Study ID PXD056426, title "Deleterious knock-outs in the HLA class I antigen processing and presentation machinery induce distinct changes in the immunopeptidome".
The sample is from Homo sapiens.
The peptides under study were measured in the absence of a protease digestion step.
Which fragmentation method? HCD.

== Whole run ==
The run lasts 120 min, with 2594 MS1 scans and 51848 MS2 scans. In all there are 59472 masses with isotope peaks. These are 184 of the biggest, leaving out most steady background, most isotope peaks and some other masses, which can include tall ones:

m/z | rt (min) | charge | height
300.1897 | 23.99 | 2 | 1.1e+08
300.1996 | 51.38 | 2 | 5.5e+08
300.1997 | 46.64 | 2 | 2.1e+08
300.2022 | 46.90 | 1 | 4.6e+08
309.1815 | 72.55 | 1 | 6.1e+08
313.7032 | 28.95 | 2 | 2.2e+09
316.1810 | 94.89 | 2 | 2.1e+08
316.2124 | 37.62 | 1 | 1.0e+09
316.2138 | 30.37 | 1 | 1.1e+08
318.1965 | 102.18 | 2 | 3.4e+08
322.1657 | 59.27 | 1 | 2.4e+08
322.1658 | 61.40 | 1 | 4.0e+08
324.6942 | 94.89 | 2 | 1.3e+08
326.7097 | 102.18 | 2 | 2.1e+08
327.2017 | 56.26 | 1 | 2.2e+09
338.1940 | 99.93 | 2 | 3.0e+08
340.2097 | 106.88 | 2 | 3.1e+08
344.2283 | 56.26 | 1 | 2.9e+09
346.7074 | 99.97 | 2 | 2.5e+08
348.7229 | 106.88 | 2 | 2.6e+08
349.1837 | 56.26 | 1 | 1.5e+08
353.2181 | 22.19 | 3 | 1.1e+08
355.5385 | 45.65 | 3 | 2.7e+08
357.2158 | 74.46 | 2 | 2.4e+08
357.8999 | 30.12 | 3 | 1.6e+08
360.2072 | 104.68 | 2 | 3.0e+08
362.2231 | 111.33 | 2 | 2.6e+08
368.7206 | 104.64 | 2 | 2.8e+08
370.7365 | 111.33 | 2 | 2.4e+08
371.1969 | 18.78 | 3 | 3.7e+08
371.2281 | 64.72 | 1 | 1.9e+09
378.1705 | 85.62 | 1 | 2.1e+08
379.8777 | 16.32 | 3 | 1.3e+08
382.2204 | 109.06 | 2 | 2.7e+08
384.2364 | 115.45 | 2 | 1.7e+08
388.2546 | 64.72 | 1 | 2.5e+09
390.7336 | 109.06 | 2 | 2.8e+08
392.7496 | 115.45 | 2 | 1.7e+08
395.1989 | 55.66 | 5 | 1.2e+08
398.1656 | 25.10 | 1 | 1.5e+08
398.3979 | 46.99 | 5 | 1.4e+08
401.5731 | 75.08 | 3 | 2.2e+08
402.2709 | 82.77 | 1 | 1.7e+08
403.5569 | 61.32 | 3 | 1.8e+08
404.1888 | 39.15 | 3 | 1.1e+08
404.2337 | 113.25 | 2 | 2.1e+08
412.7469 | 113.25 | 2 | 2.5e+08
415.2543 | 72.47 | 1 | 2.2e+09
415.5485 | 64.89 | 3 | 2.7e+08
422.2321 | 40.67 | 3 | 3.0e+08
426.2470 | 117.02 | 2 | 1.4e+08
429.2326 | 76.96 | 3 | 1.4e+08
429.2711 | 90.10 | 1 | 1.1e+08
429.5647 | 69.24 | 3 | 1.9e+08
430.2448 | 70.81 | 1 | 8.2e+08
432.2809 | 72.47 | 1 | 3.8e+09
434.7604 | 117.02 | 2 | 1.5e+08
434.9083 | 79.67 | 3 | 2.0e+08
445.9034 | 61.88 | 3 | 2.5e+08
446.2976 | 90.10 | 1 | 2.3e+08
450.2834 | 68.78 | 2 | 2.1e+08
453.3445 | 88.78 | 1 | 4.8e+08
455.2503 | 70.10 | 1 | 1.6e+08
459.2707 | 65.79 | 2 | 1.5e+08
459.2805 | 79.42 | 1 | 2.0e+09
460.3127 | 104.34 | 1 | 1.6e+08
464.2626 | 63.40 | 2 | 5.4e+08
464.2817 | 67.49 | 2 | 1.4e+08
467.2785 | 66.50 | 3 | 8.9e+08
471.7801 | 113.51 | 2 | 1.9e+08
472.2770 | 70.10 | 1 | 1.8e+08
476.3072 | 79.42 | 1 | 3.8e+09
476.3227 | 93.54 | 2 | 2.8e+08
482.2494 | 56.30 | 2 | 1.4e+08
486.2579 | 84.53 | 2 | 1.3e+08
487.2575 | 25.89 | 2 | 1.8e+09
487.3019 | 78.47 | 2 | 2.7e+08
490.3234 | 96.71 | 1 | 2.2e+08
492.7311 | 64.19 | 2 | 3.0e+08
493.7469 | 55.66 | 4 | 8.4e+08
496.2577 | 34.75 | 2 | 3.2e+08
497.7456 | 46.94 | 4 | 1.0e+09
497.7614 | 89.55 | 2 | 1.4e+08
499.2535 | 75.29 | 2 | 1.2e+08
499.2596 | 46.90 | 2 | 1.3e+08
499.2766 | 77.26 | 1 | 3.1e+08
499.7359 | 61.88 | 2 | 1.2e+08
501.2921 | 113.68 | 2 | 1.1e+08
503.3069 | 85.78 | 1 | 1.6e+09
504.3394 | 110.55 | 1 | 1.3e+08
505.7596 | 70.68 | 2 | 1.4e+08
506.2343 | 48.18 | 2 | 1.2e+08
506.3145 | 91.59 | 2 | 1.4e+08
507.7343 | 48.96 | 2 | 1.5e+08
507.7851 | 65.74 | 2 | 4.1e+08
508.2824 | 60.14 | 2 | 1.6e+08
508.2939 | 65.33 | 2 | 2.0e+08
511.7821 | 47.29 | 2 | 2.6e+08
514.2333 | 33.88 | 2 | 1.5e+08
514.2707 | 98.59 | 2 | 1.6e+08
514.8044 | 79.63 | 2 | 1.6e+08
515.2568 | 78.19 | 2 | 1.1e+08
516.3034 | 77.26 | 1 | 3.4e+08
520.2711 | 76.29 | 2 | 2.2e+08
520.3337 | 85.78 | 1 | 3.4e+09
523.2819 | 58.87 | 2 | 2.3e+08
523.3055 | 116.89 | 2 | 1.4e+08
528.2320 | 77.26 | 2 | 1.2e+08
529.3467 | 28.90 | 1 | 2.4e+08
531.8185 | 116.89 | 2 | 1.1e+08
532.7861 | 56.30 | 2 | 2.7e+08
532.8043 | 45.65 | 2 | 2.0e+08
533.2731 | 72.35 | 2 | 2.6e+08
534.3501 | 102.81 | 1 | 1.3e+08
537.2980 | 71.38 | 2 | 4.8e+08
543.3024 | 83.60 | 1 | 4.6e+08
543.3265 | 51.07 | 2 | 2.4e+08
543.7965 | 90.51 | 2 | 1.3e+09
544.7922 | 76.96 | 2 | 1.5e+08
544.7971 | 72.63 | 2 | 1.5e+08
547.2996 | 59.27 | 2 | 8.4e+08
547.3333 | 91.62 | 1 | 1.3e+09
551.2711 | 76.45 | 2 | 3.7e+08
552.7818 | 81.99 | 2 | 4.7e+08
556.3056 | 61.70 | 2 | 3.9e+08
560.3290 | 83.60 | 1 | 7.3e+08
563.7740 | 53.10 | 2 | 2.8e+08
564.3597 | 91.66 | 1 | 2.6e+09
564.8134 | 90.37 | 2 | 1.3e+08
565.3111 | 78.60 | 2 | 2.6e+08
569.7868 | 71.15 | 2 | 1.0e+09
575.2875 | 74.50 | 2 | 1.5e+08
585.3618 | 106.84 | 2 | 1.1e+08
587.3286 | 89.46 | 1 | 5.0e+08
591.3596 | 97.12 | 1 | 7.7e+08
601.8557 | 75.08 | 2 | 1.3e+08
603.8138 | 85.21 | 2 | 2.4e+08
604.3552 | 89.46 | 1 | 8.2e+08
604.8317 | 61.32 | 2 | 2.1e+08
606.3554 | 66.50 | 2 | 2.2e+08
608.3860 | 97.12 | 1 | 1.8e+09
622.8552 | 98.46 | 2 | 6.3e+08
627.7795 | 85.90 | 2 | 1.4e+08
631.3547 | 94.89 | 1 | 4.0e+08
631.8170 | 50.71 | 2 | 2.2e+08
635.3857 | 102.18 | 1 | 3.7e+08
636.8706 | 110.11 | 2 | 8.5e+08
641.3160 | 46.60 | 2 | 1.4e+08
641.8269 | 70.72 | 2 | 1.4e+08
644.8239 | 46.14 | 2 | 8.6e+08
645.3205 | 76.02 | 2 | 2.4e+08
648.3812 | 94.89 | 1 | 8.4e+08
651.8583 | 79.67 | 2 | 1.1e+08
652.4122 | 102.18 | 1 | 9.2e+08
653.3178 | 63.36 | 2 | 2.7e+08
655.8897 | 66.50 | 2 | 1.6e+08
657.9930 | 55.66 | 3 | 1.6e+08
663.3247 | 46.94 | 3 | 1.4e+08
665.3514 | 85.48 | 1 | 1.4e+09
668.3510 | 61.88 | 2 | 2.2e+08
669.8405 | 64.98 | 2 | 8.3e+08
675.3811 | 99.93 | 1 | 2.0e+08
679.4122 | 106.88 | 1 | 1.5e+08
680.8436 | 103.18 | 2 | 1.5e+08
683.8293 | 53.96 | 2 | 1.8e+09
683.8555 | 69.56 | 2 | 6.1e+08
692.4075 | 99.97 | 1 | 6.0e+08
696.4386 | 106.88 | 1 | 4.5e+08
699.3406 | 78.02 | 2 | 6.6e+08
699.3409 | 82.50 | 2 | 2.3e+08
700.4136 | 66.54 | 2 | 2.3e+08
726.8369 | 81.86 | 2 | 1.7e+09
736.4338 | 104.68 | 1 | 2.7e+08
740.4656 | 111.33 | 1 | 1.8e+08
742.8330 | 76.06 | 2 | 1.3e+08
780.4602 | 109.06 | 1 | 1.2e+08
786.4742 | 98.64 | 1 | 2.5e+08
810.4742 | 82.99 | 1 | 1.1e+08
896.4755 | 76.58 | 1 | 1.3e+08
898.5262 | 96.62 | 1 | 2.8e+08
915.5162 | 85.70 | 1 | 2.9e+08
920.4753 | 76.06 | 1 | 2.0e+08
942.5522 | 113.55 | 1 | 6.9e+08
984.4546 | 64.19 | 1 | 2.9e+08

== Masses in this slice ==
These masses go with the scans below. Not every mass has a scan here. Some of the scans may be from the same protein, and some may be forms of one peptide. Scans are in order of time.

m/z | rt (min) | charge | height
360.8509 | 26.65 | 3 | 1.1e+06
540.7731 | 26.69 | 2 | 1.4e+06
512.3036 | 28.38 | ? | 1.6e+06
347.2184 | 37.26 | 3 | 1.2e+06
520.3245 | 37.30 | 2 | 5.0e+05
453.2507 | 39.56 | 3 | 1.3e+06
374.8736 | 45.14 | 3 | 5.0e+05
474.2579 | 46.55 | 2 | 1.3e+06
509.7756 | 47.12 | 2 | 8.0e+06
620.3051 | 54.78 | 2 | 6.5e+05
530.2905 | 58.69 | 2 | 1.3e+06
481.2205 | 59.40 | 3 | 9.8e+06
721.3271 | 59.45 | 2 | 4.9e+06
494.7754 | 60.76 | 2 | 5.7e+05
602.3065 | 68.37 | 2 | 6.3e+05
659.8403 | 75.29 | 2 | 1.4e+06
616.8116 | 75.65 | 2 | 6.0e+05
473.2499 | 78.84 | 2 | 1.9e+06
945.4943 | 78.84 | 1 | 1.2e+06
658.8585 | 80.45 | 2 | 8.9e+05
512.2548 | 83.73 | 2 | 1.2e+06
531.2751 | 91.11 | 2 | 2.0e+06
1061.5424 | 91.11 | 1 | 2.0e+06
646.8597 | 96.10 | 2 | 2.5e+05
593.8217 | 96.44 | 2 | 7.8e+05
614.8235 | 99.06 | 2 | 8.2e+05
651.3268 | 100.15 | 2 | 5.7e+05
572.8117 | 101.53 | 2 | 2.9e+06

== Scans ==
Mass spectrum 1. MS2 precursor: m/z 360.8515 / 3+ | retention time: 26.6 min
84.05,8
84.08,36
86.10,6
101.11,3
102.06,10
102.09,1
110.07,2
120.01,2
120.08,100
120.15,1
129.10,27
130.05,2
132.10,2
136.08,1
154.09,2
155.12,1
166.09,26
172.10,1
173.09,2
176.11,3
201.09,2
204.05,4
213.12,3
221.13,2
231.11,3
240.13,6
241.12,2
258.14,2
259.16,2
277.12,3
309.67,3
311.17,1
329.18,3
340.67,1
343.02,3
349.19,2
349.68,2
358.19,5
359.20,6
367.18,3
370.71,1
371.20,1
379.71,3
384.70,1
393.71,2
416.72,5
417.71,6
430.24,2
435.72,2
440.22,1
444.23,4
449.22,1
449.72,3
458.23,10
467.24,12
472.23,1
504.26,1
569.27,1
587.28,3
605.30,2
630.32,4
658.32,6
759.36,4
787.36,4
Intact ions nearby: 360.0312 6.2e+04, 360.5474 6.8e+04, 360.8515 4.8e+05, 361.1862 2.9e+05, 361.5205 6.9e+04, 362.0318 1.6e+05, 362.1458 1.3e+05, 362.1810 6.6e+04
Likeliest peptide: KEAETRAEF
Confidence: 98%
Fragment annotation: 84.05 -> Imm-E-H2O, 84.08 -> Imm-K-NH3, 101.11 -> a1, 102.06 -> Imm-E, 120.08 -> Imm-F, 166.09 -> y1, 173.09 -> internal EA-CO, 201.09 -> internal EA, 240.13 -> b2-H2O, 241.12 -> b2-NH3, 258.14 -> b2, 277.12 -> y2-H2O, 311.17 -> b3-H2O, 329.18 -> b3, 349.19 -> b6-H2O²⁺, 349.68 -> b6-NH3²⁺, 358.19 -> b6²⁺, 384.70 -> b7-H2O²⁺, 393.71 -> b7²⁺, 449.22 -> b8-H2O²⁺, 449.72 -> b8-NH3²⁺, 458.23 -> b4, 504.26 -> y4-H2O, 605.30 -> y5-H2O

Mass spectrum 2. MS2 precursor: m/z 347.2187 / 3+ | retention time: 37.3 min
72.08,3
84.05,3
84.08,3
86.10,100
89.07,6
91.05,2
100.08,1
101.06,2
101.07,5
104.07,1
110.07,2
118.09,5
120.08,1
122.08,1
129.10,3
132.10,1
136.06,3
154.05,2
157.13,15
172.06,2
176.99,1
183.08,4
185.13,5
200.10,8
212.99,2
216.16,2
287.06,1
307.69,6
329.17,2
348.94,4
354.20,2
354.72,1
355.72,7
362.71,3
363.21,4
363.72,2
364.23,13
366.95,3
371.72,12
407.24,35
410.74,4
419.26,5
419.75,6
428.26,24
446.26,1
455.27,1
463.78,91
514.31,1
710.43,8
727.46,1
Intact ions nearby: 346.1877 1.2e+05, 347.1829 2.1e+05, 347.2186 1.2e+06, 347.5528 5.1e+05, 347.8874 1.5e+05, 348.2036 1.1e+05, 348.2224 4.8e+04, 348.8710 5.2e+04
Likeliest peptide: LAQPVRRSL
Confidence: 99%
Fragment annotation: 72.08 -> Imm-V, 84.05 -> Imm-Q-NH3, 86.10 -> Imm-L/I, 101.07 -> Imm-Q, 132.10 -> y1, 157.13 -> a2, 185.13 -> b2, 200.10 -> internal AQ, 355.72 -> y6-NH3²⁺, 364.23 -> y6²⁺, 419.26 -> y7-H2O²⁺, 419.75 -> y7-NH3²⁺, 428.26 -> y7²⁺, 446.26 -> b8-NH3²⁺, 455.27 -> y8-NH3²⁺, 463.78 -> y8²⁺, 514.31 -> y4-NH3, 710.43 -> y6-NH3, 727.46 -> y6

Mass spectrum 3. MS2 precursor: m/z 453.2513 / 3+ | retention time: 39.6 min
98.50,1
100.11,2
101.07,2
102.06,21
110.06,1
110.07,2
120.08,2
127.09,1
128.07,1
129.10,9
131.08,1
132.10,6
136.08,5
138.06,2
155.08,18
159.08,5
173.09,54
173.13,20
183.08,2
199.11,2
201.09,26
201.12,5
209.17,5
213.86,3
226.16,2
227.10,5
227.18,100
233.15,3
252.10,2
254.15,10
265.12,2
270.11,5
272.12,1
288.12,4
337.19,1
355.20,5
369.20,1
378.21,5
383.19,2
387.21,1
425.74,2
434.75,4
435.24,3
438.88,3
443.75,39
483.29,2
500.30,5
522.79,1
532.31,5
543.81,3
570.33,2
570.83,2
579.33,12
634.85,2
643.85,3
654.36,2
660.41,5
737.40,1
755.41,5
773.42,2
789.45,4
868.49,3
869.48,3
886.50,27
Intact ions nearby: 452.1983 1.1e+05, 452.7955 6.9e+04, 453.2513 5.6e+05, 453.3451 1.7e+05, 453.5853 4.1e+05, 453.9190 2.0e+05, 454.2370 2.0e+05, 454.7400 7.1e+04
Likeliest peptide: AEASLPEKKGNTL
Confidence: 99%
Fragment annotation: 102.06 -> Imm-E, 131.08 -> internal AS-CO, 132.10 -> y1, 159.08 -> internal AS, 173.09 -> a2, 173.13 -> internal SL-CO, 183.08 -> b2-H2O, 199.11 -> internal PE-CO, 201.09 -> b2, 201.12 -> internal SL, 227.10 -> internal PE, 233.15 -> y2, 270.11 -> internal EAS-H2O, 272.12 -> b3, 288.12 -> internal EAS, 337.19 -> internal PEK-H2O, 355.20 -> internal PEK, 434.75 -> y8-H2O²⁺, 435.24 -> y8-NH3²⁺, 443.75 -> y8²⁺, 483.29 -> internal PEKK, 500.30 -> y9²⁺, 532.31 -> y5, 543.81 -> y10²⁺, 570.33 -> y11-H2O²⁺, 570.83 -> y11-H2O²⁺ isotope, 579.33 -> y11²⁺, 634.85 -> y12-H2O²⁺, 643.85 -> y12²⁺, 654.36 -> internal PEKKGN, 660.41 -> y6, 789.45 -> y7, 868.49 -> y8-H2O, 869.48 -> y8-NH3, 886.50 -> y8

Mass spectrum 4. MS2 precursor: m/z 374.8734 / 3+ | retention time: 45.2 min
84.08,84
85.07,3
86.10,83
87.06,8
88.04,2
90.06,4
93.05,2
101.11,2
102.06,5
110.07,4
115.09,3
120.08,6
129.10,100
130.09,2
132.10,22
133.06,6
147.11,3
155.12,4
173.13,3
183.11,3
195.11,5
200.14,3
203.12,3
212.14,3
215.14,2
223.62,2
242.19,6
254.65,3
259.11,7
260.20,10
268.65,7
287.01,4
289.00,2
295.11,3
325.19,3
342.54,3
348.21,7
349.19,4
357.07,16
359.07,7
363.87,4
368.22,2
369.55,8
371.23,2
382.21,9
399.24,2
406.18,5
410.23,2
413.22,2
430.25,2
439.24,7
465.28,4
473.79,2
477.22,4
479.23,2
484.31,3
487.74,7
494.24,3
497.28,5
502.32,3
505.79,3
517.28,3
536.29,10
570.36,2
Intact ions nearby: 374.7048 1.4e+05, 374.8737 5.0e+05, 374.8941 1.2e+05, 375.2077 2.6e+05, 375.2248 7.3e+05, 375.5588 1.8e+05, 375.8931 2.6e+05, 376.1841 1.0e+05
Likeliest peptide: RELHLNNNL
Confidence: 99%
Fragment annotation: 86.10 -> Imm-L/I, 87.06 -> Imm-N, 102.06 -> Imm-E, 110.07 -> Imm-H, 132.10 -> y1, 268.65 -> b4²⁺, 325.19 -> b5²⁺, 382.21 -> b6²⁺, 399.24 -> b3, 439.24 -> b7²⁺, 479.23 -> internal HLNN, 487.74 -> b8-NH3²⁺, 536.29 -> b4

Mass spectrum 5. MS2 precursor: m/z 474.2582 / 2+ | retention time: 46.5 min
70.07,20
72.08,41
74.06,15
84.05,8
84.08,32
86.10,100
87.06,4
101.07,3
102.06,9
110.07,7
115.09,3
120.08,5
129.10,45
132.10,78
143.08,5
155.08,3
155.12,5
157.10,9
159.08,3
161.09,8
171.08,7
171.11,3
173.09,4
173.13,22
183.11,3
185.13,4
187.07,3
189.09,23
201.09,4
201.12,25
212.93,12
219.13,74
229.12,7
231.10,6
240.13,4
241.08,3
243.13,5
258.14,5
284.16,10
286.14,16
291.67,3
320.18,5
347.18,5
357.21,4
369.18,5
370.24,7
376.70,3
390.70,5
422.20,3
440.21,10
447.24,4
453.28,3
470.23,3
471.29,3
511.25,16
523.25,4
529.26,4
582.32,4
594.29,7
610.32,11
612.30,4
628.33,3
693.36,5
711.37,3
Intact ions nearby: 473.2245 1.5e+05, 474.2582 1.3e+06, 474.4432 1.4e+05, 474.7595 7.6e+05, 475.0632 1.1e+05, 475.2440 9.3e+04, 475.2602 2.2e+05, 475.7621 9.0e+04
Likeliest peptide: EEKAAVTSL
Confidence: 99%
Fragment annotation: 72.08 -> Imm-V, 74.06 -> Imm-T, 84.05 -> Imm-E-H2O, 84.08 -> Imm-K-NH3, 86.10 -> Imm-L/I, 102.06 -> a1, 115.09 -> internal AA-CO, 132.10 -> y1, 143.08 -> internal AA, 161.09 -> internal TS-CO, 171.08 -> internal TS-H2O, 171.11 -> internal AV, 189.09 -> internal TS, 201.12 -> y2-H2O, 219.13 -> y2, 231.10 -> a2, 240.13 -> internal EK-H2O, 241.08 -> b2-H2O, 258.14 -> internal EK, 320.18 -> y3, 369.18 -> b3-H2O, 370.24 -> internal KAAV, 440.21 -> b4-H2O, 511.25 -> b5-H2O, 529.26 -> b5, 610.32 -> b6-H2O, 628.33 -> b6, 711.37 -> b7-H2O

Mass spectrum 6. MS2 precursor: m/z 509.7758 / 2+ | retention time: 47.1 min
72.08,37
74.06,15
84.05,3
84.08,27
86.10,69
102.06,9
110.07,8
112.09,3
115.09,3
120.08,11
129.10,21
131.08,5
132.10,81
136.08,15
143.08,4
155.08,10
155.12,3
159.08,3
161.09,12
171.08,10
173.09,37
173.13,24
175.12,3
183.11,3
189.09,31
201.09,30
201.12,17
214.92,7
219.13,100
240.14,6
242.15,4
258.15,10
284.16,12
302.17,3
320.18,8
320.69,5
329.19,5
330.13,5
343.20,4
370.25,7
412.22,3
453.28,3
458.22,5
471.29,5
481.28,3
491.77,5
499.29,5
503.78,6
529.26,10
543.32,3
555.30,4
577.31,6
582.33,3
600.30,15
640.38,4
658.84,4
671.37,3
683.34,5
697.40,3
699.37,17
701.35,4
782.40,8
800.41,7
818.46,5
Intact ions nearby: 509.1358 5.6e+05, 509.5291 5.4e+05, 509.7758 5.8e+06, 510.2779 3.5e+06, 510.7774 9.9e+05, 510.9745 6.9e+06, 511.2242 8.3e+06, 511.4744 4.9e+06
Relative to scan 5, the neutral mass is about 71.04 Da heavier. Shared peaks include scan 5's y1, y2 and y3. Shifted by that mass: scan 5's b5 to 600.30 (b6 here), b6 to 699.37 (b7 here).
Likeliest peptide: AEEKAAVTSL
Confidence: 99%
Fragment annotation: 72.08 -> Imm-V, 74.06 -> Imm-T, 84.05 -> Imm-E-H2O, 84.08 -> Imm-K-NH3, 86.10 -> Imm-L/I, 102.06 -> Imm-E, 115.09 -> internal AA-CO, 132.10 -> y1, 143.08 -> internal AA, 161.09 -> internal TS-CO, 171.08 -> internal TS-H2O, 173.09 -> a2, 189.09 -> internal TS, 201.09 -> b2, 201.12 -> y2-H2O, 219.13 -> y2, 240.14 -> internal EK-H2O, 242.15 -> internal AAV, 258.15 -> internal EK, 302.17 -> y3-H2O, 320.18 -> y3, 330.13 -> b3, 343.20 -> internal AAVT, 370.25 -> internal KAAV, 458.22 -> b4, 529.26 -> b5, 600.30 -> b6, 671.37 -> a7, 699.37 -> b7, 782.40 -> b8-H2O, 800.41 -> b8, 818.46 -> y8

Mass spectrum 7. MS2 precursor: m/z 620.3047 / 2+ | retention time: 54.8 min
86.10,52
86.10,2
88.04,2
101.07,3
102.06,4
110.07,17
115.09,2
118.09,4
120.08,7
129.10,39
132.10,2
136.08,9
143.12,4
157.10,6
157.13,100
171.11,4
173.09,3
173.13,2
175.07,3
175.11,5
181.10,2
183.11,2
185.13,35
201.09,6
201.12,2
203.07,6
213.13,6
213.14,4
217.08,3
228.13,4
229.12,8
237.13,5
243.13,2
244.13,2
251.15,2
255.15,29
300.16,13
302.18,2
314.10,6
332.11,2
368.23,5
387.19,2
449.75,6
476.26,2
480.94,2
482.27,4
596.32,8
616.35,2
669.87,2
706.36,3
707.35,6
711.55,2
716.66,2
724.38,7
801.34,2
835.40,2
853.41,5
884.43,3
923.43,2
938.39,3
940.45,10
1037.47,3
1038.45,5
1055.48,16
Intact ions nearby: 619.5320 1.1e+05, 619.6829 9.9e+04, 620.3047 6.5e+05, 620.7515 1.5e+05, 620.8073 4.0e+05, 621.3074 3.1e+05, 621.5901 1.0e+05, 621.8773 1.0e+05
Likeliest peptide: ALDSEQNNIHV
Confidence: 99%
Fragment annotation: 86.10 -> Imm-L/I, 88.04 -> Imm-D, 101.07 -> Imm-Q, 102.06 -> Imm-E, 110.07 -> Imm-H, 118.09 -> y1, 157.13 -> a2, 175.07 -> internal DS-CO, 185.13 -> b2, 201.12 -> internal LD-CO, 203.07 -> internal DS, 217.08 -> internal SE, 228.13 -> internal NI, 229.12 -> internal LD, 237.13 -> y2-H2O, 251.15 -> internal IH, 255.15 -> y2, 300.16 -> b3, 314.10 -> internal DSE-H2O, 332.11 -> internal DSE, 368.23 -> y3, 387.19 -> b4, 482.27 -> y4, 596.32 -> y5, 707.35 -> y6-NH3, 724.38 -> y6, 835.40 -> y7-H2O, 853.41 -> y7, 923.43 -> y8-NH3, 940.45 -> y8, 1037.47 -> y9-H2O, 1038.45 -> y9-NH3, 1055.48 -> y9

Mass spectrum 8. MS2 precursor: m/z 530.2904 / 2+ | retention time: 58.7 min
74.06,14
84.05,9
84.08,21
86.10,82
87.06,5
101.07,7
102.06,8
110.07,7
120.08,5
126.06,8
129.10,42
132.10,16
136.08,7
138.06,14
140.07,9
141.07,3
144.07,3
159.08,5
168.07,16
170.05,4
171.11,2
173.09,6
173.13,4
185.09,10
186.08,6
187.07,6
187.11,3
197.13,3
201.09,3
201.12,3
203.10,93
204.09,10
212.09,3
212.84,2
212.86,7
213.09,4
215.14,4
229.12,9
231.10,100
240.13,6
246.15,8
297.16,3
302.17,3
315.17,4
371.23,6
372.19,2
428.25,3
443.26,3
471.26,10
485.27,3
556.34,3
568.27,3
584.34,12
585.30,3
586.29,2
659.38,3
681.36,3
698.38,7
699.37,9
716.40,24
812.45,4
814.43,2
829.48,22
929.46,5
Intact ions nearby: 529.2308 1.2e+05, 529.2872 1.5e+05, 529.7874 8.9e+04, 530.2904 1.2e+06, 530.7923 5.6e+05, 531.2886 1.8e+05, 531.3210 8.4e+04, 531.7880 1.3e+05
Likeliest peptide: TEIGEKGVNL
Confidence: 99%
Fragment annotation: 74.06 -> a1, 84.05 -> Imm-E-H2O, 84.08 -> Imm-K-NH3, 86.10 -> Imm-L/I, 87.06 -> Imm-N, 102.06 -> Imm-E, 132.10 -> y1, 159.08 -> internal GE-CO, 171.11 -> internal IG, 187.07 -> internal GE, 203.10 -> a2, 213.09 -> b2-H2O, 229.12 -> y2-NH3, 231.10 -> b2, 246.15 -> y2, 297.16 -> internal GEK-H2O, 315.17 -> internal GEK, 372.19 -> internal GEKG, 428.25 -> internal IGEK, 659.38 -> y6, 698.38 -> y7-H2O, 699.37 -> y7-NH3, 716.40 -> y7, 812.45 -> y8-NH3, 814.43 -> b8, 829.48 -> y8

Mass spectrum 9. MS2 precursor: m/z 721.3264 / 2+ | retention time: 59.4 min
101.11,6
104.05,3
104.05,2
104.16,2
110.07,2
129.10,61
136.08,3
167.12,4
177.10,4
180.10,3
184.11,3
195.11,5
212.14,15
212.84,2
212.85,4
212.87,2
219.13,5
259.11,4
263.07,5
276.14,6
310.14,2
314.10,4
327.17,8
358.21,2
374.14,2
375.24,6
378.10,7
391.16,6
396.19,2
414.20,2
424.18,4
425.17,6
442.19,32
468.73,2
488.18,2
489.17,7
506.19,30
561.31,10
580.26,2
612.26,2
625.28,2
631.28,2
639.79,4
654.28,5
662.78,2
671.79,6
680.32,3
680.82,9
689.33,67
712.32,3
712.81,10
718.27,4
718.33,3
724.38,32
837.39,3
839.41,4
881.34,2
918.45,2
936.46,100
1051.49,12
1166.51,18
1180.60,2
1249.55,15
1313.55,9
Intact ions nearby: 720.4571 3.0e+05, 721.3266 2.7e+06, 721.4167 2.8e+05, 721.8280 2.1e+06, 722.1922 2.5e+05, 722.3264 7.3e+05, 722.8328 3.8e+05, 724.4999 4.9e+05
Likeliest peptide: KM(+15.99)DDPDYWRTV
Confidence: 99%
Fragment annotation: 101.11 -> a1, 104.05 -> Imm-M, 136.08 -> Imm-Y, 212.14 -> b2-CH4SO, 219.13 -> y2, 259.11 -> b2-NH3, 263.07 -> internal M(+15.99)D, 276.14 -> b2, 327.17 -> b3-CH4SO, 358.21 -> y3-NH3, 374.14 -> b3-NH3, 375.24 -> y3, 378.10 -> internal M(+15.99)DD, 391.16 -> b3, 442.19 -> b4-CH4SO, 468.73 -> y7²⁺, 488.18 -> b4-H2O, 489.17 -> b4-NH3, 506.19 -> b4, 561.31 -> y4, 612.26 -> b9²⁺, 654.28 -> b10-NH3²⁺, 662.78 -> b10²⁺, 689.33 -> parent-CH4SO²⁺, 712.32 -> parent-H2O²⁺, 712.81 -> parent-NH3²⁺, 718.27 -> b6, 718.33 -> internal PDYWR, 724.38 -> y5, 839.41 -> y6, 881.34 -> b7, 918.45 -> y7-H2O, 936.46 -> y7, 1051.49 -> y8, 1166.51 -> y9, 1249.55 -> y10-CH4SO, 1313.55 -> y10

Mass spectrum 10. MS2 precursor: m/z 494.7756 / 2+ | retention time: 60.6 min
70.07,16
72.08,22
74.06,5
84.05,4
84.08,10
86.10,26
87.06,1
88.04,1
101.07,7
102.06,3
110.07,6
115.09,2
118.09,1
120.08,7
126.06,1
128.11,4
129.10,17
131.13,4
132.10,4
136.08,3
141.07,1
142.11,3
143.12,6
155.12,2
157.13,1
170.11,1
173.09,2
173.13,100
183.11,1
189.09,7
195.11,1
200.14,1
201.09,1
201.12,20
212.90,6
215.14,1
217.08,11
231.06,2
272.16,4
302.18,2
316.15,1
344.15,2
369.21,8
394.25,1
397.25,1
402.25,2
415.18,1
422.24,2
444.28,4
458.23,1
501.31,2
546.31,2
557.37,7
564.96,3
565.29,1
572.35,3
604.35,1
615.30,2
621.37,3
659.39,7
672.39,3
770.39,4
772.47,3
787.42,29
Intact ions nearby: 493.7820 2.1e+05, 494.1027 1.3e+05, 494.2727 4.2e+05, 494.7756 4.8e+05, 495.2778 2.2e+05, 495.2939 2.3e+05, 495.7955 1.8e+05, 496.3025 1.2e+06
Likeliest peptide: SELSAVNRL
Confidence: 95%
Fragment annotation: 72.08 -> Imm-V, 84.05 -> Imm-E-H2O, 86.10 -> Imm-L/I, 87.06 -> Imm-N, 102.06 -> Imm-E, 132.10 -> y1, 189.09 -> a2, 217.08 -> b2, 272.16 -> internal LSA, 302.18 -> a3, 402.25 -> y3, 501.31 -> y4, 572.35 -> y5, 659.39 -> y6, 772.47 -> y7

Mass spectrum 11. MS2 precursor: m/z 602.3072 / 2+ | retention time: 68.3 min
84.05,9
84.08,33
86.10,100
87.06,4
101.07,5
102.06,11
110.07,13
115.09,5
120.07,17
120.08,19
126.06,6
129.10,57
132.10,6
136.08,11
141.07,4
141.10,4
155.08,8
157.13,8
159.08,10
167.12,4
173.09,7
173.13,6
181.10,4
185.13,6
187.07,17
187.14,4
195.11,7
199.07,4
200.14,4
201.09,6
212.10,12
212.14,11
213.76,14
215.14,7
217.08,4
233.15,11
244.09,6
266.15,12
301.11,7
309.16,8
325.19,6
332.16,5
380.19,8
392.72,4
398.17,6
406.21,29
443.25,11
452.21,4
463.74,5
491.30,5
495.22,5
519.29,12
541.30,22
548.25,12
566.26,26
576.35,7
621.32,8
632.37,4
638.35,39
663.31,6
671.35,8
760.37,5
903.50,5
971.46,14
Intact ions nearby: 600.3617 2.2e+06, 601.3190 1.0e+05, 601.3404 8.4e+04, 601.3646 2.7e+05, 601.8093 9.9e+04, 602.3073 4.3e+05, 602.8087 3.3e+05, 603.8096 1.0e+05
Likeliest peptide: GEGGPPAPPPNLT
Confidence: 99%
Fragment annotation: 84.05 -> Imm-E-H2O, 86.10 -> Imm-L/I, 87.06 -> Imm-N, 102.06 -> y1-H2O, 120.07 -> y1, 155.08 -> internal GP, 159.08 -> a2, 167.12 -> internal PP-CO, 187.07 -> b2, 195.11 -> internal PP, 212.10 -> internal PN, 215.14 -> y2-H2O, 233.15 -> y2, 244.09 -> b3, 266.15 -> internal PPA, 301.11 -> b4, 309.16 -> internal PPN, 325.19 -> internal PNL, 398.17 -> b5, 406.21 -> internal PPPN, 495.22 -> b6, 519.29 -> internal PPPNL, 541.30 -> y5, 548.25 -> b7-H2O, 566.26 -> b7, 621.32 -> y6-NH3, 638.35 -> y6, 663.31 -> b8, 760.37 -> b9, 903.50 -> y9, 971.46 -> b11

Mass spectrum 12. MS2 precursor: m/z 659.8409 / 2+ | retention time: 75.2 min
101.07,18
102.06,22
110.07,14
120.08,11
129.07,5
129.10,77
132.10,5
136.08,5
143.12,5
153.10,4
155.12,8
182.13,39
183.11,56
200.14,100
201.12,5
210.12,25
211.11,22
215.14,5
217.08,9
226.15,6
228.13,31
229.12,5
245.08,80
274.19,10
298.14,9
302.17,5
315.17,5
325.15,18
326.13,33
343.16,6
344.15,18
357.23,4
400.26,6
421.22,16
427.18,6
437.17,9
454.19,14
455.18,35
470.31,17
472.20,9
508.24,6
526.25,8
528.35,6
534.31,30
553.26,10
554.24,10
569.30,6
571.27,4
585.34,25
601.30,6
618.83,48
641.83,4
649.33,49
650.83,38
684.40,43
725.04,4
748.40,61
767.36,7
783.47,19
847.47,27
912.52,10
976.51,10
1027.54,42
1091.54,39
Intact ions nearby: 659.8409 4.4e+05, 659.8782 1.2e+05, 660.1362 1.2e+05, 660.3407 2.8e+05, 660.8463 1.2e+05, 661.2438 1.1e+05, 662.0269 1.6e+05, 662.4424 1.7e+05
Likeliest peptide: QVDEVVDIM(+15.99)RV
Confidence: 99%
Fragment annotation: 101.07 -> a1, 102.06 -> Imm-E, 200.14 -> a2, 201.12 -> internal EV-CO, 210.12 -> b2-H2O, 211.11 -> b2-NH3, 217.08 -> internal DE-CO, 228.13 -> b2, 229.12 -> internal EV, 245.08 -> internal DE, 274.19 -> y2, 315.17 -> a3, 325.15 -> b3-H2O, 326.13 -> b3-NH3, 343.16 -> b3, 344.15 -> internal VDE, 357.23 -> y3-CH4SO, 421.22 -> y3, 454.19 -> b4-H2O, 455.18 -> b4-NH3, 470.31 -> y4-CH4SO, 472.20 -> b4, 534.31 -> y4, 553.26 -> b5-H2O, 554.24 -> b5-NH3, 571.27 -> b5, 585.34 -> y5-CH4SO, 601.30 -> b10²⁺, 649.33 -> y5, 650.83 -> parent-H2O²⁺, 684.40 -> y6-CH4SO, 748.40 -> y6, 767.36 -> b7-H2O, 783.47 -> y7-CH4SO, 847.47 -> y7, 912.52 -> y8-CH4SO, 976.51 -> y8, 1027.54 -> y9-CH4SO, 1091.54 -> y9

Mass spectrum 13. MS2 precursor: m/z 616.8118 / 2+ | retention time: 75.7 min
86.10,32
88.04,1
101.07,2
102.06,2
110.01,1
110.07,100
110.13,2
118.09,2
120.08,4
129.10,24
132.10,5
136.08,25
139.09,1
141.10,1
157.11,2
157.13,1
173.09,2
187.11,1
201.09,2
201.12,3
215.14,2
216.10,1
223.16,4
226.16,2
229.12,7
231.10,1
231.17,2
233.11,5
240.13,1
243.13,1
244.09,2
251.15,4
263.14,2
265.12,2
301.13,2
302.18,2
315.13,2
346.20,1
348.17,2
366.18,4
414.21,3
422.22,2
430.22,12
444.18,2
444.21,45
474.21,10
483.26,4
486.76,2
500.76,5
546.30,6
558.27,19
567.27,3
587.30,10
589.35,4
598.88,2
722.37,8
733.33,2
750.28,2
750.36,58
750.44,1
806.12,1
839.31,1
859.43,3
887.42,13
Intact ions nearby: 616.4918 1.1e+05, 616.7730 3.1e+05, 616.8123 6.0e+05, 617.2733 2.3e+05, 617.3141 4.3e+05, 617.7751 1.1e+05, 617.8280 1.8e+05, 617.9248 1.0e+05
Likeliest peptide: RMADIYHIDV
Confidence: 99%
Fragment annotation: 86.10 -> Imm-L/I, 88.04 -> Imm-D, 110.07 -> Imm-H, 118.09 -> y1, 136.08 -> Imm-Y, 201.12 -> internal DI-CO, 223.16 -> internal HI-CO, 229.12 -> internal DI, 233.11 -> y2, 251.15 -> internal HI, 301.13 -> internal YH, 346.20 -> y3, 366.18 -> internal HID, 414.21 -> internal IYH, 444.21 -> b7²⁺, 474.21 -> b4, 483.26 -> y4, 500.76 -> b8²⁺, 558.27 -> b9²⁺, 587.30 -> b5, 722.37 -> a6, 733.33 -> b6-NH3, 750.36 -> b6, 859.43 -> a7, 887.42 -> b7

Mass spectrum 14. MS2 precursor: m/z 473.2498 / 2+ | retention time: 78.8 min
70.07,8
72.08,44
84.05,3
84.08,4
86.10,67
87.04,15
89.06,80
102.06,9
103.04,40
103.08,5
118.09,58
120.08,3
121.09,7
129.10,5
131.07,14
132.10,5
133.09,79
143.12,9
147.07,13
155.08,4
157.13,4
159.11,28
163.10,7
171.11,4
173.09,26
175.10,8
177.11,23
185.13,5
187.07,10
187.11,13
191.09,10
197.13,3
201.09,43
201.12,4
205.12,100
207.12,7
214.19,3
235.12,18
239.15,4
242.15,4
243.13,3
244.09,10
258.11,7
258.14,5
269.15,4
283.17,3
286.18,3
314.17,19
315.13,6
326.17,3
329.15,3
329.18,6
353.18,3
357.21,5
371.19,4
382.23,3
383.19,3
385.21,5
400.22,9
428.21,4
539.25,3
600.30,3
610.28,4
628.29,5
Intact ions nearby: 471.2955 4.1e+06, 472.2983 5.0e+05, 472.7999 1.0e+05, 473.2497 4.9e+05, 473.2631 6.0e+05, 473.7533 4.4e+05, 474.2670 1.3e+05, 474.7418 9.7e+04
Likeliest peptide: AELAGEGISV
Confidence: 85%
Alternative assignments: EAINEAISV (10%)
Fragment annotation, taking the likeliest candidate: 72.08 -> Imm-V, 84.05 -> Imm-E-H2O, 86.10 -> Imm-L/I, 102.06 -> Imm-E, 118.09 -> y1, 143.12 -> internal GI-CO, 157.13 -> internal LA-CO, 171.11 -> internal GI, 173.09 -> a2, 185.13 -> internal LA, 187.07 -> internal GE, 187.11 -> y2-H2O, 201.09 -> b2, 201.12 -> internal IS, 205.12 -> y2, 242.15 -> internal LAG, 243.13 -> internal EL, 244.09 -> internal GEG, 258.11 -> internal AGE, 258.14 -> internal GIS, 286.18 -> a3, 314.17 -> b3, 315.13 -> internal AGEG, 357.21 -> y4-H2O, 371.19 -> internal ELAG, 385.21 -> b4, 600.30 -> a7, 610.28 -> b7-H2O, 628.29 -> b7

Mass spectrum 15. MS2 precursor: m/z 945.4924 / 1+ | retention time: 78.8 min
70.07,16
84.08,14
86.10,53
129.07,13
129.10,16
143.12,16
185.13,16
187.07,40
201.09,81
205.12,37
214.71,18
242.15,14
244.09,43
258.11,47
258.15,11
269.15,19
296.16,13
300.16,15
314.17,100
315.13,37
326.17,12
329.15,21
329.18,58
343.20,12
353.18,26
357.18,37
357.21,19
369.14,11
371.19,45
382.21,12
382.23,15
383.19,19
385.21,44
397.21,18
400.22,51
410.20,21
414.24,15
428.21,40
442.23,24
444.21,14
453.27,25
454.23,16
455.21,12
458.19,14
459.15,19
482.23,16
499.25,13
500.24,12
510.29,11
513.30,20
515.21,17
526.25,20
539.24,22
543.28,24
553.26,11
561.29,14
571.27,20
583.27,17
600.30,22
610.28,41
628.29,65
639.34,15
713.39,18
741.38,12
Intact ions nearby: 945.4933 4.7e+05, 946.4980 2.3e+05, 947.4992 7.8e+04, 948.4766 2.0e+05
Same neutral mass as scan 14, at another charge and at about the same time. Recurring here: that scan's b2, b3, b4, b7 and y2.
Likeliest peptide: AELAGEGISV
Confidence: 99%
Fragment annotation: 86.10 -> Imm-L/I, 201.09 -> b2, 205.12 -> y2, 242.15 -> internal LAG, 244.09 -> internal GEG, 258.11 -> internal AGE, 258.15 -> internal GIS, 300.16 -> internal EGI, 314.17 -> b3, 315.13 -> internal AGEG, 357.18 -> internal GEGI, 357.21 -> y4-H2O, 371.19 -> internal ELAG, 385.21 -> b4, 414.24 -> a5, 442.23 -> b5, 543.28 -> y6-H2O, 553.26 -> b6-H2O, 561.29 -> y6, 571.27 -> b6, 600.30 -> a7, 610.28 -> b7-H2O, 628.29 -> b7, 713.39 -> a8, 741.38 -> b8

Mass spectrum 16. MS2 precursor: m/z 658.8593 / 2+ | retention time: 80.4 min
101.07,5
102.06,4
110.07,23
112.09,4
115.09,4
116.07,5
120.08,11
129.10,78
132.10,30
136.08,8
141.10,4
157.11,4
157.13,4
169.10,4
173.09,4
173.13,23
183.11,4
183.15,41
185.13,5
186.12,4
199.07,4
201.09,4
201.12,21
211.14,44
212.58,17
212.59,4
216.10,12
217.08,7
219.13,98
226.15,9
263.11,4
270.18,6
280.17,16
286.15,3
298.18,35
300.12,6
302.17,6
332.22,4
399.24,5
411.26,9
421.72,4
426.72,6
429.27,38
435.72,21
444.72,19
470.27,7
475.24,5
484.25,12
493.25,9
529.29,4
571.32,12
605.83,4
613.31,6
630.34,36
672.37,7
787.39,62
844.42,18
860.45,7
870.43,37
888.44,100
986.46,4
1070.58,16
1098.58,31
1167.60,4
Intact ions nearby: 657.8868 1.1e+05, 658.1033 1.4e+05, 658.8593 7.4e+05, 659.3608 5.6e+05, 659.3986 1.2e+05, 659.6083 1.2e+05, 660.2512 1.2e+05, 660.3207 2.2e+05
Likeliest peptide: REIATTDTPLSL
Confidence: 99%
Fragment annotation: 102.06 -> Imm-E, 112.09 -> Imm-R-NH3, 132.10 -> y1, 157.13 -> internal IA-CO, 173.09 -> internal AT, 183.15 -> internal PL-CO, 185.13 -> internal IA, 199.07 -> internal TD-H2O, 201.12 -> y2-H2O, 211.14 -> internal PL, 217.08 -> internal TD, 219.13 -> y2, 280.17 -> internal PLS-H2O, 286.15 -> b2, 298.18 -> internal PLS, 332.22 -> y3, 399.24 -> b3, 411.26 -> y4-H2O, 429.27 -> y4, 435.72 -> b8-H2O²⁺, 444.72 -> b8²⁺, 470.27 -> b4, 484.25 -> b9-H2O²⁺, 493.25 -> b9²⁺, 571.32 -> b5, 672.37 -> b6, 787.39 -> b7, 860.45 -> a8, 870.43 -> b8-H2O, 888.44 -> b8, 1070.58 -> a10, 1098.58 -> b10, 1167.60 -> b11-H2O

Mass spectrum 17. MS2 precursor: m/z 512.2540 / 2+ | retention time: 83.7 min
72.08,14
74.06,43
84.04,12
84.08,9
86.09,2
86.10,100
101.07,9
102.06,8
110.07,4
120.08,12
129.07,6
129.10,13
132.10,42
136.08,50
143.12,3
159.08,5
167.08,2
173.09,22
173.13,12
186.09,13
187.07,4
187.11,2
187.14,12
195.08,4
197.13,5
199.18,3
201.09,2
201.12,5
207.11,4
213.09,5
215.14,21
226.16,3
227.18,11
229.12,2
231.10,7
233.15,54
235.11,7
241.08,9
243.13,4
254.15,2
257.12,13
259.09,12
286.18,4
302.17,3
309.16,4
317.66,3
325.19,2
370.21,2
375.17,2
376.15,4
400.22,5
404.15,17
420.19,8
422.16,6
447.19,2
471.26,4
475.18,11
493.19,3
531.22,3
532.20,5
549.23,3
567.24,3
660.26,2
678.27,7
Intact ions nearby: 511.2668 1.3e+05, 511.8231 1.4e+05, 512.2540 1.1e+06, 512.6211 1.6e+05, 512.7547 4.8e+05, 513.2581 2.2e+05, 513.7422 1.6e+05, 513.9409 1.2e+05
Likeliest peptide: EEYAGQITL
Confidence: 99%
Fragment annotation: 74.06 -> Imm-T, 84.04 -> Imm-E-H2O, 86.10 -> Imm-L/I, 101.07 -> Imm-Q, 102.06 -> a1, 129.07 -> internal AG, 132.10 -> y1, 136.08 -> Imm-Y, 186.09 -> internal GQ, 207.11 -> internal YA-CO, 215.14 -> y2-H2O, 231.10 -> a2, 233.15 -> y2, 235.11 -> internal YA, 241.08 -> b2-H2O, 257.12 -> internal AGQ, 259.09 -> b2, 370.21 -> internal AGQI, 400.22 -> internal GQIT, 404.15 -> b3-H2O, 420.19 -> internal YAGQ, 422.16 -> b3, 475.18 -> b4-H2O, 493.19 -> b4, 532.20 -> b5-H2O, 660.26 -> b6-H2O, 678.27 -> b6

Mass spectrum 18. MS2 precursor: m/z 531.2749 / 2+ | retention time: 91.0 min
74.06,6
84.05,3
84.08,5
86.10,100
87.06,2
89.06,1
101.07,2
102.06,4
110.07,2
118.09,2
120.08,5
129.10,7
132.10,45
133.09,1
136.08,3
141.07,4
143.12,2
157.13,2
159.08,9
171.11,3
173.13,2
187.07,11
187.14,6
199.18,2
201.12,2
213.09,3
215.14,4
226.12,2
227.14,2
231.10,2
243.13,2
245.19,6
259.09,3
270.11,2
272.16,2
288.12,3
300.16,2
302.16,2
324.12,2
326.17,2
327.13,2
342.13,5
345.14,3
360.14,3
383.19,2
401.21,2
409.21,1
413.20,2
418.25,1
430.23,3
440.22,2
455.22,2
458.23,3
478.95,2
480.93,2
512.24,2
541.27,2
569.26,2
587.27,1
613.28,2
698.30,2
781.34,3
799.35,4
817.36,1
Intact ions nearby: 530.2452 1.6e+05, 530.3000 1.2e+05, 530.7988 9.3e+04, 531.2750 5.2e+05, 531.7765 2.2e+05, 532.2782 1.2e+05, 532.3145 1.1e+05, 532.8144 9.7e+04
Likeliest peptide: GETGIEETIL
Confidence: 99%
Fragment annotation: 74.06 -> Imm-T, 84.05 -> Imm-E-H2O, 86.10 -> Imm-L/I, 102.06 -> Imm-E, 132.10 -> y1, 143.12 -> internal GI-CO, 159.08 -> a2, 171.11 -> internal GI, 187.07 -> b2, 187.14 -> internal TI-CO, 213.09 -> internal ET-H2O, 215.14 -> internal TI, 231.10 -> internal ET, 243.13 -> internal IE, 245.19 -> y2, 259.09 -> internal EE, 270.11 -> b3-H2O, 272.16 -> internal TGI, 288.12 -> b3, 300.16 -> internal GIE, 327.13 -> b4-H2O, 342.13 -> internal EET-H2O, 345.14 -> b4, 360.14 -> internal EET, 401.21 -> internal ETGI, 430.23 -> a5, 440.22 -> b5-H2O, 458.23 -> b5, 569.26 -> b6-H2O, 587.27 -> b6, 698.30 -> b7-H2O, 799.35 -> b8-H2O, 817.36 -> b8

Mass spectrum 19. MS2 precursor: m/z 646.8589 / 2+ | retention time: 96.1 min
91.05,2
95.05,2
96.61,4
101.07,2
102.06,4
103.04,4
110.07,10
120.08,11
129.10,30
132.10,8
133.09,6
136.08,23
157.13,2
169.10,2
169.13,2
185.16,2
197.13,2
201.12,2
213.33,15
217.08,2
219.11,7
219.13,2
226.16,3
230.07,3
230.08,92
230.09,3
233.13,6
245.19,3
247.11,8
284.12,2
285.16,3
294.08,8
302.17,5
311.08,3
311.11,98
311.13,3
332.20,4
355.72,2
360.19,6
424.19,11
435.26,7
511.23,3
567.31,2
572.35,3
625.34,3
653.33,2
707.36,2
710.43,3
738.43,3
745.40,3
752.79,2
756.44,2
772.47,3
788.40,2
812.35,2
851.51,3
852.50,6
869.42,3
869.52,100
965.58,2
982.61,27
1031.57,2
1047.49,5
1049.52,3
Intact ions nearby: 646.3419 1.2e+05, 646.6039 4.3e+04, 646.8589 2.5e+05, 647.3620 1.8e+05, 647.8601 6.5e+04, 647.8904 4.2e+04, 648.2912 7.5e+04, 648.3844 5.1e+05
Likeliest peptide: YM(+15.99)IPSIRNGIL
Confidence: 99%
Fragment annotation: 132.10 -> y1, 136.08 -> Imm-Y, 201.12 -> internal SI, 245.19 -> y2, 247.11 -> b2-CH4SO, 285.16 -> internal NGI, 311.11 -> b2, 360.19 -> b3-CH4SO, 424.19 -> b3, 435.26 -> y8²⁺, 572.35 -> y5, 625.34 -> internal PSIRNG, 772.47 -> y7, 851.51 -> y8-H2O, 852.50 -> y8-NH3, 869.52 -> y8, 965.58 -> y9-NH3, 982.61 -> y9

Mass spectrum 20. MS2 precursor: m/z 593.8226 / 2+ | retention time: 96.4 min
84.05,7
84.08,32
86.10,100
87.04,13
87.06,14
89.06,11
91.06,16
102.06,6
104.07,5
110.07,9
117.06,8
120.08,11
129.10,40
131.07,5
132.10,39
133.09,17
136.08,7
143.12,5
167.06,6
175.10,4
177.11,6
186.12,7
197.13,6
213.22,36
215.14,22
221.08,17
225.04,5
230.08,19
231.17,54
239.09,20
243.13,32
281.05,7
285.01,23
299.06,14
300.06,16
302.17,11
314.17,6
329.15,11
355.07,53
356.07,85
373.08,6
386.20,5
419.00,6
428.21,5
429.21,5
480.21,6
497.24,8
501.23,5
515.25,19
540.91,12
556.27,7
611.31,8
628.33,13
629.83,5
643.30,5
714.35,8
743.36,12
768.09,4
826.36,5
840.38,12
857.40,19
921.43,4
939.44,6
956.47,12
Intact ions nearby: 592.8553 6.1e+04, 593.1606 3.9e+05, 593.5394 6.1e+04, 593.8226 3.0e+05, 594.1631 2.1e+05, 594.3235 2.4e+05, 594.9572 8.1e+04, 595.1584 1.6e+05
Likeliest peptide: IEASNIDNVVL
Confidence: 99%
Fragment annotation: 84.05 -> Imm-E-H2O, 86.10 -> Imm-L/I, 87.06 -> Imm-N, 102.06 -> Imm-E, 132.10 -> y1, 215.14 -> a2, 231.17 -> y2, 243.13 -> b2, 314.17 -> b3, 329.15 -> internal DNV, 386.20 -> internal ASNI, 428.21 -> internal DNVV, 497.24 -> b5-H2O, 515.25 -> b5, 611.31 -> b6-NH3, 628.33 -> b6, 743.36 -> b7, 840.38 -> b8-NH3, 857.40 -> b8, 939.44 -> b9-NH3, 956.47 -> b9

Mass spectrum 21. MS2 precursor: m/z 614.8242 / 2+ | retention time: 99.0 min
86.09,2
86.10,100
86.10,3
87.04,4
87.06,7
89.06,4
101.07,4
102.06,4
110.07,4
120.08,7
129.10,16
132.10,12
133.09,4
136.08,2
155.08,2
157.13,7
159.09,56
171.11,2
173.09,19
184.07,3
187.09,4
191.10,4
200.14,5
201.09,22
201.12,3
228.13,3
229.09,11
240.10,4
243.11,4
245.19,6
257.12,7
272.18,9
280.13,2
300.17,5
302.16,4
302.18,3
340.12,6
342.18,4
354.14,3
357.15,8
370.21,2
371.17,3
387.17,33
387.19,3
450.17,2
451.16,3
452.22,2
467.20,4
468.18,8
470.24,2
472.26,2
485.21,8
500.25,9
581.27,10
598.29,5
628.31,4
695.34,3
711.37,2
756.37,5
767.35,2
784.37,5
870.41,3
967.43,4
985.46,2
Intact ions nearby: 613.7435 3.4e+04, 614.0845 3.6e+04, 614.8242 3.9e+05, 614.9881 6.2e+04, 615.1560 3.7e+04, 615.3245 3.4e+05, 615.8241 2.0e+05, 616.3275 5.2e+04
Likeliest peptide: AEWIQQNNIL
Confidence: 99%
Fragment annotation: 86.10 -> Imm-L/I, 87.06 -> Imm-N, 101.07 -> Imm-Q, 102.06 -> Imm-E, 132.10 -> y1, 159.09 -> Imm-W, 173.09 -> a2, 200.14 -> internal NI-CO, 201.09 -> b2, 228.13 -> internal NI, 229.09 -> internal NN, 243.11 -> internal QN, 245.19 -> y2, 257.12 -> internal QQ, 272.18 -> internal WI-CO, 300.17 -> internal WI, 342.18 -> internal NNI, 357.15 -> internal QNN, 370.21 -> internal IQQ, 371.17 -> internal QQN, 387.17 -> b3, 470.24 -> internal QNNI, 472.26 -> a4, 485.21 -> internal QQNN, 500.25 -> b4, 628.31 -> b5, 756.37 -> b6, 870.41 -> b7, 967.43 -> b8-NH3

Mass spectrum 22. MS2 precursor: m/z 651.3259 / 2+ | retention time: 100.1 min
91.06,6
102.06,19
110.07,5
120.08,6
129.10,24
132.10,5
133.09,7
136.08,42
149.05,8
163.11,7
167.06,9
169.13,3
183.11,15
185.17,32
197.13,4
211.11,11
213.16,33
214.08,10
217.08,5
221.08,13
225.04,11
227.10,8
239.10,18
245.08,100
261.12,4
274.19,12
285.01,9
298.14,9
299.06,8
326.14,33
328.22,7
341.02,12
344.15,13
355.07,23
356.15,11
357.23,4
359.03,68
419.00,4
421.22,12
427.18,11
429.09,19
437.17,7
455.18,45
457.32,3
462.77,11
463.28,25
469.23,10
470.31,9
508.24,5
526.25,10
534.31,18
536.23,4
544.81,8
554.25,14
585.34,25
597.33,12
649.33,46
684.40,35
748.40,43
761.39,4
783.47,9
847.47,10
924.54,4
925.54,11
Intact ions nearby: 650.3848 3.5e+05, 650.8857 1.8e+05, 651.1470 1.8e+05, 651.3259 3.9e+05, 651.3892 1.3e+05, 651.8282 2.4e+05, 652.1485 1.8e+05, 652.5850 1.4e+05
Relative to scan 12, this peptide measures about 17.03 Da lighter. Recurring here: scan 12's y2, y3, y4, y5, y6 and y7. Moved by the same mass: scan 12's b2 to 211.11, b3 to 326.14, b4 to 455.18, b5 to 554.25.
Likeliest peptide: (-17.03)-QVDEVVDIM(+15.99)RV
Confidence: 99%
Fragment annotation: 102.06 -> Imm-E, 183.11 -> a2, 211.11 -> b2, 274.19 -> y2, 298.14 -> a3, 326.14 -> b3, 344.15 -> internal VDE, 357.23 -> y3-CH4SO, 421.22 -> y3, 427.18 -> a4, 437.17 -> b4-H2O, 455.18 -> b4, 470.31 -> y4-CH4SO, 526.25 -> a5, 534.31 -> y4, 536.23 -> b5-H2O, 554.25 -> b5, 585.34 -> y5-CH4SO, 649.33 -> y5, 684.40 -> y6-CH4SO, 748.40 -> y6, 783.47 -> y7-CH4SO, 847.47 -> y7

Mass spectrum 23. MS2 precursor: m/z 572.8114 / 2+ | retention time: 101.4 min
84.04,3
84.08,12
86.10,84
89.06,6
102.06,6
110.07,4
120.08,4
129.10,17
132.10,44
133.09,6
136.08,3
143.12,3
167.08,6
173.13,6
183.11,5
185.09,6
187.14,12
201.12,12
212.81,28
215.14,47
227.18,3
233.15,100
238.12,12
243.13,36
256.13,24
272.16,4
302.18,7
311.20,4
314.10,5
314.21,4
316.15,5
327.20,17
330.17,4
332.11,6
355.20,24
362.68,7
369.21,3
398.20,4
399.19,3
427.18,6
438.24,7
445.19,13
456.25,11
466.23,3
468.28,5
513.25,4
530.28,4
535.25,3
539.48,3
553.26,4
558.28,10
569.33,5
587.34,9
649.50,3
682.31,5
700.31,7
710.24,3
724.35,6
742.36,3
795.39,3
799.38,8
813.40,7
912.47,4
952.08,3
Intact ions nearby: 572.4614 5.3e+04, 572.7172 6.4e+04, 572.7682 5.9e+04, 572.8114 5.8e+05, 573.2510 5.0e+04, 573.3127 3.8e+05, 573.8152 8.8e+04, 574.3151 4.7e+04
Likeliest peptide: LESDLPSAVTL
Confidence: 99%
Fragment annotation: 84.04 -> Imm-E-H2O, 86.10 -> Imm-L/I, 102.06 -> Imm-E, 132.10 -> y1, 167.08 -> internal PS-H2O, 173.13 -> internal VT-CO, 183.11 -> internal VT-H2O, 185.09 -> internal PS, 201.12 -> internal VT, 215.14 -> a2, 233.15 -> y2, 238.12 -> internal PSA-H2O, 243.13 -> b2, 256.13 -> internal PSA, 272.16 -> internal AVT, 302.18 -> a3, 314.10 -> internal ESD-H2O, 314.21 -> y3-H2O, 316.15 -> internal SDL, 330.17 -> b3, 332.11 -> internal ESD, 355.20 -> internal PSAV, 369.21 -> internal LPSA, 427.18 -> b4-H2O, 445.19 -> b4, 456.25 -> internal PSAVT, 530.28 -> a5, 558.28 -> b5, 569.33 -> y6-H2O, 587.34 -> y6, 724.35 -> b7-H2O, 742.36 -> b7, 795.39 -> b8-H2O, 813.40 -> b8, 912.47 -> b9

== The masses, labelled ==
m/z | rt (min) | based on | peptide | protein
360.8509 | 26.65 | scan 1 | KEAETRAEF | TPM4 (or a close relative)
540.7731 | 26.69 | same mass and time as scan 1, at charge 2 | KEAETRAEF | TPM4 (or a close relative)
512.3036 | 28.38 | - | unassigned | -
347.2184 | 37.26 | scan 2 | LAQPVRRSL | SLAIN2
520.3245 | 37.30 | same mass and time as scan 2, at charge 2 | LAQPVRRSL | SLAIN2
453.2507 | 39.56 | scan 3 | AEASLPEKKGNTL | NOP16
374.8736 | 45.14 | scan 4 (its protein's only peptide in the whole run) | RELHLNNNL | CNOT6 (rests on one peptide)
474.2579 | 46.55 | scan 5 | EEKAAVTSL | Hemoglobin fetal subunit beta (P02081) of Bos taurus (or a close relative), a contaminant
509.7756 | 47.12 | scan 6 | AEEKAAVTSL | Hemoglobin fetal subunit beta (P02081) of Bos taurus (or a close relative), a contaminant
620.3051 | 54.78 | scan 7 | ALDSEQNNIHV | SUPT5H
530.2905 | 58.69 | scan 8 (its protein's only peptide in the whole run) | TEIGEKGVNL | ABCC1 (rests on one peptide)
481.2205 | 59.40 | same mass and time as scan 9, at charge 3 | KM(+15.99)DDPDYWRTV | BOP1
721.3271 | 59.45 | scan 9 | KM(+15.99)DDPDYWRTV | BOP1
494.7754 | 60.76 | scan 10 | SELSAVNRL | ARHGAP21
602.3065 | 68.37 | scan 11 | GEGGPPAPPPNLT | VAMP2
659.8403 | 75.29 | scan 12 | QVDEVVDIM(+15.99)RV | VAMP2 (or a close relative)
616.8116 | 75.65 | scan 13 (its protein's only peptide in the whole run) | RMADIYHIDV | FBXO30 (rests on one peptide)
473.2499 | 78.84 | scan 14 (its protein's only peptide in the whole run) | AELAGEGISV | PDCL (rests on one peptide)
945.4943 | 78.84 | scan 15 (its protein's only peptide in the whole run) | AELAGEGISV | PDCL (rests on one peptide)
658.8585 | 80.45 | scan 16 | REIATTDTPLSL | ARHGAP21
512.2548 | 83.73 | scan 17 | EEYAGQITL | RALGPS2
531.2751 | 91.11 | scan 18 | GETGIEETIL | USP9X
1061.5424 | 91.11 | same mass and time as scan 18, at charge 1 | GETGIEETIL | USP9X
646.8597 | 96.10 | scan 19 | YM(+15.99)IPSIRNGIL | USP9X
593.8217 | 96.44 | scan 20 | IEASNIDNVVL | SUPT5H
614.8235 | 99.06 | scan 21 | AEWIQQNNIL | USP9X (or a close relative)
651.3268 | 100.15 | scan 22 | (-17.03)-QVDEVVDIM(+15.99)RV | VAMP2 (or a close relative)
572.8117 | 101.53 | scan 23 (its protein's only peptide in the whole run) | LESDLPSAVTL | NGDN (rests on one peptide)

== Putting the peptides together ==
- Scans 5 and 6: 2 peptides of Hemoglobin fetal subunit beta (P02081, Bos taurus), a common contaminant. These scans cover residues 4-13 of its 145 residues.
- Scans 7 and 20: 2 peptides of Transcription elongation factor SPT5 (SUPT5H, O00267). These scans cover residues 105-115 and 586-596 of its 1087 residues.
- Scans 10 and 16: 2 peptides of Rho GTPase-activating protein 21 (ARHGAP21, Q5T5U3). These scans cover residues 1830-1838 and 1881-1892 of its 1958 residues.
- Scans 11, 12 and 22: 2 peptides of Vesicle-associated membrane protein 2 (VAMP2, P63027). These scans cover residues 15-27 and 38-48 of its 116 residues. 1 of the peptides could also come from a close relative.
- Scans 18, 19 and 21: 3 peptides of Ubiquitin carboxyl-terminal hydrolase 9X (USP9X, Q93008). These scans cover residues 387-396, 1418-1427 and 1576-1586 of its 2554 residues. 1 of the peptides could also come from a close relative.